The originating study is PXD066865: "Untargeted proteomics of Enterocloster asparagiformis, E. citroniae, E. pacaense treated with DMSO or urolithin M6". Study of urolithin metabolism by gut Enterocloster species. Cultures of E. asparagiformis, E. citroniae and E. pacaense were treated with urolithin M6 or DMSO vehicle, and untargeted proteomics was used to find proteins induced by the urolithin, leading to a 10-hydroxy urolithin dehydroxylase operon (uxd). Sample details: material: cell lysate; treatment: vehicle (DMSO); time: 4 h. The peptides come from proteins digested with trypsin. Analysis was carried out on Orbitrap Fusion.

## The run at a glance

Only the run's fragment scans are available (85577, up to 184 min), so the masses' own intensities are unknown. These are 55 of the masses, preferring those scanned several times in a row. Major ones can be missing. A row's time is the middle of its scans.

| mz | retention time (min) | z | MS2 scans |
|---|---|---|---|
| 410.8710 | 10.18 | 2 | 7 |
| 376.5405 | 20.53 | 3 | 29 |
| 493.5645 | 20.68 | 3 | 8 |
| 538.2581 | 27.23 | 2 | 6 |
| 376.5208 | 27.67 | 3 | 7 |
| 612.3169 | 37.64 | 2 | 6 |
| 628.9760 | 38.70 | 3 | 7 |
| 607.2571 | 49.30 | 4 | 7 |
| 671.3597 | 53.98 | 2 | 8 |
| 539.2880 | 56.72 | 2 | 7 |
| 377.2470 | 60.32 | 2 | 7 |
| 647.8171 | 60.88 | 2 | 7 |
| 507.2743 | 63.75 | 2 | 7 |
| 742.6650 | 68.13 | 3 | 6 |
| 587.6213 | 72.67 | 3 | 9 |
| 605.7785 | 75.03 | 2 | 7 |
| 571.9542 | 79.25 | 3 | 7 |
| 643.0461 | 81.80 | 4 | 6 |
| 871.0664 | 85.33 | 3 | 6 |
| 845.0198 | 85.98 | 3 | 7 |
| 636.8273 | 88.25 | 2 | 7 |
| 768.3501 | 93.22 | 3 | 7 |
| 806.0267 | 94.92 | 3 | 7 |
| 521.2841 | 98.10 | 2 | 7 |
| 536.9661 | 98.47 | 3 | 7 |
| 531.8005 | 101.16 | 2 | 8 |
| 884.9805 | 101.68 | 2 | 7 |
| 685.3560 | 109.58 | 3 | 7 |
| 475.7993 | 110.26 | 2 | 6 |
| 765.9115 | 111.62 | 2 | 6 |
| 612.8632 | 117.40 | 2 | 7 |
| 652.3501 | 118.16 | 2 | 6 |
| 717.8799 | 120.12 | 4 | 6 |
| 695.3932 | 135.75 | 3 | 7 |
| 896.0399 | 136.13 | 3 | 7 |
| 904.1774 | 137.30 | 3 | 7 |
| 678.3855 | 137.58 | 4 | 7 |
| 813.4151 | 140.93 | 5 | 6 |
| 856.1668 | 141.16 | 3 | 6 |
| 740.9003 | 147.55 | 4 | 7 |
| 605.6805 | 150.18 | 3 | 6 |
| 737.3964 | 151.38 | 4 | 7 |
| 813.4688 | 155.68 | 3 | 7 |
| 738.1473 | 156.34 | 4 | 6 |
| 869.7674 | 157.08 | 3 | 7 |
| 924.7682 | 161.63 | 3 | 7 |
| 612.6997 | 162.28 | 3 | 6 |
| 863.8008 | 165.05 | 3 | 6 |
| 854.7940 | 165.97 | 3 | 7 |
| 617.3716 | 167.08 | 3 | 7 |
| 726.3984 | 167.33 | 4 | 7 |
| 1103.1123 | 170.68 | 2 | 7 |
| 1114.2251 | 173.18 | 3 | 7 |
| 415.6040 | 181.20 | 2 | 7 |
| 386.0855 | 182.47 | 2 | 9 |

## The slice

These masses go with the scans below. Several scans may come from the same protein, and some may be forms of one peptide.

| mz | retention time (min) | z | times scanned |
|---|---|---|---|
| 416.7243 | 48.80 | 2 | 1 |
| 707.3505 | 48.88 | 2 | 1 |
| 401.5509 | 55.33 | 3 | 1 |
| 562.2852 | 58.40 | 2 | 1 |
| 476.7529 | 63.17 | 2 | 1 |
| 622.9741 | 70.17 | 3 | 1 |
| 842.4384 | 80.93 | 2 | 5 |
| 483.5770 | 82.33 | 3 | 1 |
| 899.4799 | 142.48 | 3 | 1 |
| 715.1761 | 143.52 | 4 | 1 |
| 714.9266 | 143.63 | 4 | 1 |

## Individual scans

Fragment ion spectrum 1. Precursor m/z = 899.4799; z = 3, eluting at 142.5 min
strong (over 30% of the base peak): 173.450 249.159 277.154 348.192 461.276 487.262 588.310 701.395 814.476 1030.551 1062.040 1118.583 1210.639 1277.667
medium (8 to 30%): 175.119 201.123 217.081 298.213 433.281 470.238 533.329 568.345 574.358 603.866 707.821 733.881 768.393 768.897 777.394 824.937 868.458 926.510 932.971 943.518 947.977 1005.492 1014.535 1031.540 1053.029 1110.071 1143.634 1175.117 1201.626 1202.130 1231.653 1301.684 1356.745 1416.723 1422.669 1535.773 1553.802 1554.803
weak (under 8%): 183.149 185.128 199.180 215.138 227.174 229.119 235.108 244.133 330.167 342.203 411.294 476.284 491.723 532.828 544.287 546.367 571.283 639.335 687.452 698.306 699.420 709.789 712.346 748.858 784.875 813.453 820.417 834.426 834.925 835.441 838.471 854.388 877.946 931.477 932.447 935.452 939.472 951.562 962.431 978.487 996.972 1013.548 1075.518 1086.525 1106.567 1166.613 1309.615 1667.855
Sequence: YIALIIDNLNHDASLSELLTPTNR [99%]
Source protein: ribose-phosphate diphosphokinase (prs, C0CZ18, [Clostridium] asparagiforme)
Annotation:
175.119  y1
487.262  y4
244.133  y4^2+
588.310  y5
701.395  y6
814.476  y7
943.518  y8
1030.551  y9
1301.684  y12
1416.723  y13
1667.855  y15
834.426  y15^2+
947.977  y17^2+
1005.492  y18^2+
1062.040  y19^2+
1118.583  y20^2+
1175.117  y21^2+
1210.639  y22^2+
277.154  b2
348.192  b3
461.276  b4
574.358  b5
687.452  b6
1143.634  b10
733.881  b13^2+
1553.802  b14
777.394  b14^2+
470.238  y4-17
571.283  y5-17
926.510  y8-17
939.472  y17-17^2+
996.972  y18-17^2+
1053.029  y19-18^2+
1110.071  y20-17^2+
1166.613  y21-17^2+
1201.626  y22-18^2+
1202.130  y22-17^2+
1535.773  b14-18
768.393  b14-18^2+
768.897  b14-17^2+
824.937  b15-18^2+
868.458  b16-18^2+
932.971  b17-18^2+
249.159  a2
433.281  a4
546.367  a5
185.128  int IA
199.180  int LI-28
201.123  int SL
215.138  int LT
217.081  int SE
227.174  int LI
229.119  int ID
298.213  int IAL
330.167  int LSE
342.203  int IID
411.294  int IALI
834.925  y15^2+ iso1
1554.803  b14 iso1

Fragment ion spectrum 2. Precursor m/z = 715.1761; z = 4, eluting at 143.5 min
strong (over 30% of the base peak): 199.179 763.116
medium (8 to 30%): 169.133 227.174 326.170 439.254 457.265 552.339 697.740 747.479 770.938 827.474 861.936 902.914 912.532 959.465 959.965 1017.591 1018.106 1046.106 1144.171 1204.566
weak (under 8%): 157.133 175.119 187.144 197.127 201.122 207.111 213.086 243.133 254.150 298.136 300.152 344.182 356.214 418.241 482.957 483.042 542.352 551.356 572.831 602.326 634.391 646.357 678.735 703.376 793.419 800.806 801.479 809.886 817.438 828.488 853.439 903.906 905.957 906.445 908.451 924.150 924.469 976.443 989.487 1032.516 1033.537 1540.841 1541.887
Sequence: IIETIPVGPLGLIPLKGISELGEKVDR with an M+1 precursor [99%]
Source protein: ribose-phosphate diphosphokinase (prs, C0CZ18, [Clostridium] asparagiforme)
Annotation:
175.119  y1
646.357  y5
703.376  y6
1032.516  y9
1540.841  y14
770.938  y14^2+
827.474  y15^2+
912.532  y17^2+
1017.591  y19^2+
678.735  y19^3+
1046.106  y20^2+
697.740  y20^3+
1144.171  y22^2+
763.116  y22^3+
800.806  y23^3+
227.174  b2
356.214  b3
457.265  b4
439.254  b4-18
552.339  b5-18
199.179  a2
169.133  int PV-28
197.127  int PV
201.122  int IS
243.133  int IE
254.150  int PVG
300.152  int ELG
326.170  int IET-18
344.182  int IET

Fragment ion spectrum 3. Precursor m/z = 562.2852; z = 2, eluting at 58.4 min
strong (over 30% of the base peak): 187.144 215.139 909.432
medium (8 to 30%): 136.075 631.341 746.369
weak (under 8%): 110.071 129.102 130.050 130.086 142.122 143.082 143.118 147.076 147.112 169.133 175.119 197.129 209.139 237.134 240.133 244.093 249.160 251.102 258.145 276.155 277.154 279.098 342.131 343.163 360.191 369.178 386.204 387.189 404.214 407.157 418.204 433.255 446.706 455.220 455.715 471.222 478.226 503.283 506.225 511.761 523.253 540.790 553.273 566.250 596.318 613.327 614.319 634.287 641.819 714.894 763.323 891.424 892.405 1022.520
Sequence: TLYDQVQEK [99%]
Source protein: DUF6612 family protein (WMQ36_16325, A0ABV1D806, Enterocloster hominis)
Annotation:
147.112  y1
276.155  y2
404.214  y3
503.283  y4
631.341  y5
746.369  y6
909.432  y7
455.220  y7^2+
1022.520  y8
511.761  y8^2+
215.139  b2
129.102  y1-18
130.086  y1-17
258.145  y2-18
386.204  y3-18
387.189  y3-17
613.327  y5-18
614.319  y5-17
891.424  y7-18
892.405  y7-17
446.706  y7-17^2+
197.129  b2-18
360.191  b3-18
187.144  a2
244.093  int DQ
249.160  int LY-28
251.102  int YD-28
277.154  int LY
279.098  int YD
343.163  int DQV
407.157  int YDQ
471.222  int DQVQ
506.225  int YDQV
136.075  Y immonium

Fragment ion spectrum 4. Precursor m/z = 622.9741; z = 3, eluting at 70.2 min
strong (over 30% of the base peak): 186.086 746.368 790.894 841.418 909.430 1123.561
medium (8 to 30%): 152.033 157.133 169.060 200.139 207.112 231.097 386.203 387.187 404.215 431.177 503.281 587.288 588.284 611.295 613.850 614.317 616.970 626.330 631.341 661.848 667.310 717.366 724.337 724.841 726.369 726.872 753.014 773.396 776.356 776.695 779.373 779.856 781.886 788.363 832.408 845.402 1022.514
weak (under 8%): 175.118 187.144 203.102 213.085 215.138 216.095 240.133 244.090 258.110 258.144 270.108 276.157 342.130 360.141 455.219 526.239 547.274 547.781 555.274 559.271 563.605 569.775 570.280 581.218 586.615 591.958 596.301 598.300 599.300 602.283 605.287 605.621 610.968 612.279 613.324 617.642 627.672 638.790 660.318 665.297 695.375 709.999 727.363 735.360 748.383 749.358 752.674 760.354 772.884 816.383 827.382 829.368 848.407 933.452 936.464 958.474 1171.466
Compared with scan 3, the neutral mass is about 743.34 Da heavier. Recurring here: that scan's y2, y3, y4, y5, y6, y7, y7^2+ and y8. Moved by the same mass: scan 3's b2 to 958.474 (b9 here).
Sequence: GQTEEAKTLYDQVQEK [99%]
Source protein: DUF6612 family protein (WMQ36_16325, A0ABV1D806, Enterocloster hominis)
Annotation:
276.157  y2
404.215  y3
503.281  y4
631.341  y5
746.368  y6
909.430  y7
455.219  y7^2+
1022.514  y8
1123.561  y9
626.330  y10^2+
661.848  y11^2+
726.369  y12^2+
790.894  y13^2+
841.418  y14^2+
186.086  b2
845.402  b8
958.474  b9
258.144  y2-18
386.203  y3-18
387.187  y3-17
613.324  y5-18
614.317  y5-17
717.366  y12-18^2+
781.886  y13-18^2+
832.408  y14-18^2+
169.060  b2-17
270.108  b3-17
827.382  b8-18
616.970  prec-18^3+
187.144  int TL-28
200.139  int AK
203.102  int TE-28
213.085  int TE-18
215.138  int TL
231.097  int TE
244.090  int DQ
258.110  int QE
342.130  int TEE-18
360.141  int TEE
431.177  int TEEA
726.872  y12^2+ iso1

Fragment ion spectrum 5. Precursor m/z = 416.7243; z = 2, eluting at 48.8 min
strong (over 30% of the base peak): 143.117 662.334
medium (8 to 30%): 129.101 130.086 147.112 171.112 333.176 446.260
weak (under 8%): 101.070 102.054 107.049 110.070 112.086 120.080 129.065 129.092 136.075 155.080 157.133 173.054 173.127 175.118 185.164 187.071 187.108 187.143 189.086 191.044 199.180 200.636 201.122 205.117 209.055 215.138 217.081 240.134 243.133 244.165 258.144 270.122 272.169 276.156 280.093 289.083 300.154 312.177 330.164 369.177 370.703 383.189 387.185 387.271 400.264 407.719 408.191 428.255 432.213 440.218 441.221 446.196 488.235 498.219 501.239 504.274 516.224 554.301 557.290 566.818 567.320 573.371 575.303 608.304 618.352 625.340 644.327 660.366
Sequence: GISELGEK [99%]
Source protein: ribose-phosphate diphosphokinase (prs, C0CZ18, [Clostridium] asparagiforme)
Annotation:
147.112  y1
276.156  y2
333.176  y3
446.260  y4
575.303  y5
662.334  y6
171.112  b2
258.144  b3
387.185  b4
557.290  b6
129.101  y1-18
130.086  y1-17
428.255  y4-18
644.327  y6-18
240.134  b3-18
369.177  b4-18
143.117  a2
407.719  prec-18^2+
173.127  int IS-28
187.071  int GE
189.086  int SE-28
201.122  int IS
215.138  int EL-28
217.081  int SE
243.133  int EL
300.154  int ELG
330.164  int ISE
102.054  E immonium

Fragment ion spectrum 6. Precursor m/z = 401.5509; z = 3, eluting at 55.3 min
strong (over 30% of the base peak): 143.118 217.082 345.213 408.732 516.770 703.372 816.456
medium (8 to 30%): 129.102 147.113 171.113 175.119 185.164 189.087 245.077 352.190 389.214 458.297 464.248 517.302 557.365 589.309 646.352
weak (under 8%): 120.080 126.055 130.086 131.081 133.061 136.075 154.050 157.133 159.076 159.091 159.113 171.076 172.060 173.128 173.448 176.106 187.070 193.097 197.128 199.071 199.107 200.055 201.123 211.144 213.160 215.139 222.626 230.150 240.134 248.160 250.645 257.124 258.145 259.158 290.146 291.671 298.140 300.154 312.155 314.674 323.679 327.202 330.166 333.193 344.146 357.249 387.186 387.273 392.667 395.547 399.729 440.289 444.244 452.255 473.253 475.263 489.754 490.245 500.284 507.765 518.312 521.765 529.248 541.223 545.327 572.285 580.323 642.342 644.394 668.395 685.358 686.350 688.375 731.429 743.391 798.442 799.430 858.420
Compared with scan 5, this peptide measures about 370.20 Da heavier. Shared peaks include that scan's b2, b3 and b4. Shifted by that mass: scan 5's y2 to 646.352 (y5 here), y3 to 703.372 (y6 here), y4 to 816.456 (y7 here).
Sequence: GISELGEKVDR [99%]
Source protein: ribose-phosphate diphosphokinase (prs, C0CZ18, [Clostridium] asparagiforme)
Annotation:
175.119  y1
290.146  y2
389.214  y3
259.158  y4^2+
646.352  y5
323.679  y5^2+
703.372  y6
352.190  y6^2+
816.456  y7
408.732  y7^2+
473.253  y8^2+
516.770  y9^2+
171.113  b2
258.145  b3
387.186  b4
500.284  y4-17
250.645  y4-17^2+
314.674  y5-18^2+
685.358  y6-18
686.350  y6-17
798.442  y7-18
799.430  y7-17
399.729  y7-18^2+
464.248  y8-18^2+
507.765  y9-18^2+
240.134  b3-18
143.118  a2
230.150  a3
395.547  prec-18^3+
159.076  int GE-28
173.128  int IS-28
187.070  int GE
189.087  int SE-28
199.071  int SE-18
201.123  int IS
217.082  int SE
300.154  int ELG
312.155  int ISE-18
330.166  int ISE

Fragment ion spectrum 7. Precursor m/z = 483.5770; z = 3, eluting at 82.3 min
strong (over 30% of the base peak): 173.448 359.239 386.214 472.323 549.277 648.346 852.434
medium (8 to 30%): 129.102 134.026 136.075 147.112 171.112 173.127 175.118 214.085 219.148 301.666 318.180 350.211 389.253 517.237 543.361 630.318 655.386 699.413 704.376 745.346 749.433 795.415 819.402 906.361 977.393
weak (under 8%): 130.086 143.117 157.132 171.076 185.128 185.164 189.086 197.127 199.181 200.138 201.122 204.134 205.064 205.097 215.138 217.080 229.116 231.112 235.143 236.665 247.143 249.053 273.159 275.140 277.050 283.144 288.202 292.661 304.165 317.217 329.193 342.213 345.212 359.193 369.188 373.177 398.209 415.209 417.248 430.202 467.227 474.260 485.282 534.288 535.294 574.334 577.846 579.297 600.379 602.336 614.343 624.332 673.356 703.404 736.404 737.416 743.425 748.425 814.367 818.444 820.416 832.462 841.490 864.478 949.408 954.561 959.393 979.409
Sequence: SGRESLDC[+58.0055]ALALR [90%]
Source protein: ribose-phosphate diphosphokinase (prs, C0CZ18, [Clostridium] asparagiforme)
Annotation:
175.118  y1
288.202  y2
359.239  y3
472.323  y4
236.665  y4^2+
543.361  y5
704.376  y6
819.402  y7
430.202  b4
517.237  b5
630.318  b6
745.346  b7
373.177  b7^2+
906.361  b8
977.393  b9
342.213  y3-17
959.393  b9-18
949.408  a9

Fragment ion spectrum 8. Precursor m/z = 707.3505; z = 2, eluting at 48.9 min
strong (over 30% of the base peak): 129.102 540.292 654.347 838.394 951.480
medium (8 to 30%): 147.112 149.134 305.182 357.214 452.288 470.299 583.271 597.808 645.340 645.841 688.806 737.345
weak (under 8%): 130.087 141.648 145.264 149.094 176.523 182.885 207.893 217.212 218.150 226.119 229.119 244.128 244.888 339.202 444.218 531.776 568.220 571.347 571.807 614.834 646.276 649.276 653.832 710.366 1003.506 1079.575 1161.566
Sequence: no peptide assigned

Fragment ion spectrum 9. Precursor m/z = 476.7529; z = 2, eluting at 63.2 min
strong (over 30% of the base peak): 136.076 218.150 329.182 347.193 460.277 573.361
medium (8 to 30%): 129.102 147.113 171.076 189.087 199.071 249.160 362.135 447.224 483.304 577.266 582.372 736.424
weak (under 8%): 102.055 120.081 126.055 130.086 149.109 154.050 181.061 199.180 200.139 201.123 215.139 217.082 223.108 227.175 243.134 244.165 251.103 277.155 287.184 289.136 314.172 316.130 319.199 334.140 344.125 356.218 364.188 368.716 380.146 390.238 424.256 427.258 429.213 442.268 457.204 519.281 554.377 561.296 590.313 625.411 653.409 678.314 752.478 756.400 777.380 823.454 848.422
Sequence: ESYIIEAK [99%]
Source protein: ribose-phosphate diphosphokinase (prs, C0CZ18, [Clostridium] asparagiforme)
Annotation:
147.113  y1
218.150  y2
347.193  y3
460.277  y4
573.361  y5
287.184  y5^2+
736.424  y6
368.716  y6^2+
823.454  y7
217.082  b2
380.146  b3
129.102  y1-18
130.086  y1-17
200.139  y2-18
201.123  y2-17
329.182  y3-18
442.268  y4-18
199.071  b2-18
362.135  b3-18
102.055  a1
189.087  a2
199.180  int II-28
215.139  int IE-28
223.108  int SY-28
227.175  int II
243.134  int IE
249.160  int YI-28
251.103  int SY
277.155  int YI
314.172  int IEA
356.218  int IIE
364.188  int SYI
390.238  int YII
427.258  int IIEA
519.281  int YIIE
136.076  Y immonium

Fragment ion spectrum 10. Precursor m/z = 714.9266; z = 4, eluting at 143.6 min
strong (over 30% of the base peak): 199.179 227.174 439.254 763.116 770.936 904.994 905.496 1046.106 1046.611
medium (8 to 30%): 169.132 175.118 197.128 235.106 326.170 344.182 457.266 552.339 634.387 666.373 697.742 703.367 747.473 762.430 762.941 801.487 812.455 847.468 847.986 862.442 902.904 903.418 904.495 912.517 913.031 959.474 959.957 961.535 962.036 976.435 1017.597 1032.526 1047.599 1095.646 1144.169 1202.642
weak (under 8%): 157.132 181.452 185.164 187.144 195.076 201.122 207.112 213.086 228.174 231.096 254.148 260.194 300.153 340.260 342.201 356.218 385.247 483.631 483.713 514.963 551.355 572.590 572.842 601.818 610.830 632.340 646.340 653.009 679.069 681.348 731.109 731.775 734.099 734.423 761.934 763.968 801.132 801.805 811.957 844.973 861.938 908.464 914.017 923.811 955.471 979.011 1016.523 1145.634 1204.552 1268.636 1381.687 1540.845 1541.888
Relative to scan 6, the neutral mass is about 1654.05 Da heavier. The peaks in common include scan 6's y1, y5 and y6.
Sequence: IIETIPVGPLGLIPLKGISELGEKVDR [99%]
Source protein: ribose-phosphate diphosphokinase (prs, C0CZ18, [Clostridium] asparagiforme)
Annotation:
175.118  y1
646.340  y5
703.367  y6
1032.526  y9
1202.642  y11
601.818  y11^2+
1540.845  y14
770.936  y14^2+
912.517  y17^2+
1017.597  y19^2+
1046.106  y20^2+
697.742  y20^3+
1095.646  y21^2+
1144.169  y22^2+
763.116  y22^3+
227.174  b2
356.218  b3
457.266  b4
761.934  y14-18^2+
762.430  y14-17^2+
439.254  b4-18
552.339  b5-18
199.179  a2
169.132  int PV-28
197.128  int PV
201.122  int IS
213.086  int ET-18
231.096  int ET
254.148  int PVG
300.153  int ELG
326.170  int IET-18
344.182  int IET
1046.611  y20^2+ iso1

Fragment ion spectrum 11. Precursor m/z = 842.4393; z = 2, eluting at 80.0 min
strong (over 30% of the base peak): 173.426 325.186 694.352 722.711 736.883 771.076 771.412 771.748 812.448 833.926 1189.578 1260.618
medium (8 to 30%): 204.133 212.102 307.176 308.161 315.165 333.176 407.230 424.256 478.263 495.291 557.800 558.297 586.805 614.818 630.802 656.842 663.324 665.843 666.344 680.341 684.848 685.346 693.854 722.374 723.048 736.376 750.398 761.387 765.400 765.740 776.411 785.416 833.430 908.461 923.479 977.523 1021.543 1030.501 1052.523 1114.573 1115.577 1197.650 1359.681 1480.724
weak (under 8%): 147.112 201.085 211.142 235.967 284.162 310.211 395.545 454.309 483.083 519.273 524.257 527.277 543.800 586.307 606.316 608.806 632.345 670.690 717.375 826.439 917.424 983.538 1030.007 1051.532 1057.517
Sequence: NPIVAHEFLGSSVEGK [99%]
Source protein: ribose-phosphate diphosphokinase (prs, C0CZ18, [Clostridium] asparagiforme)
Annotation:
147.112  y1
204.133  y2
333.176  y3
519.273  y5
606.316  y6
663.324  y7
776.411  y8
923.479  y9
1052.523  y10
1189.578  y11
1260.618  y12
630.802  y12^2+
1359.681  y13
680.341  y13^2+
736.883  y14^2+
785.416  y15^2+
212.102  b2
325.186  b3
424.256  b4
495.291  b5
632.345  b6
761.387  b7
908.461  b8
1021.543  b9
1480.724  b14
315.165  y3-18
307.176  b3-18
308.161  b3-17
407.230  b4-17
478.263  b5-17
833.430  prec-18^2+
833.926  prec-17^2+
211.142  int PI
310.211  int PIV

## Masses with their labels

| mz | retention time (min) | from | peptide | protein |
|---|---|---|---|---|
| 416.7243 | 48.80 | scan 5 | GISELGEK | prs |
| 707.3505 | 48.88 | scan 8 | not assigned | - |
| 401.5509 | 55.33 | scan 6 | GISELGEKVDR | prs |
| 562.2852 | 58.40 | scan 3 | TLYDQVQEK | DUF6612 family protein (A0ABV1D806) |
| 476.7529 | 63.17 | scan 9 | ESYIIEAK | prs |
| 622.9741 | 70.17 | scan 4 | GQTEEAKTLYDQVQEK | DUF6612 family protein (A0ABV1D806) |
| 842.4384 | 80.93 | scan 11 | NPIVAHEFLGSSVEGK | prs |
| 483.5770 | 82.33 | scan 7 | SGRESLDC[+58.0055]ALALR | prs |
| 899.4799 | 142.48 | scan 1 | YIALIIDNLNHDASLSELLTPTNR | prs |
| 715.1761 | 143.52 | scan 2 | IIETIPVGPLGLIPLKGISELGEKVDR with an M+1 precursor | prs |
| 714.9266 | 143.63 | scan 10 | IIETIPVGPLGLIPLKGISELGEKVDR | prs |

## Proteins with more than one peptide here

- Scans 1, 2, 5, 6, 7, 9, 10 and 11: 7 peptides of ribose-phosphate diphosphokinase (prs, C0CZ18, [Clostridium] asparagiforme). These scans cover residues 7-33, 58-65, 148-160, 257-272 and 356-379 of its 392 residues.
- Scans 3 and 4: 2 peptides of DUF6612 family protein (WMQ36_16325, A0ABV1D806, Enterocloster hominis). These scans cover residues 25-40 of its 268 residues.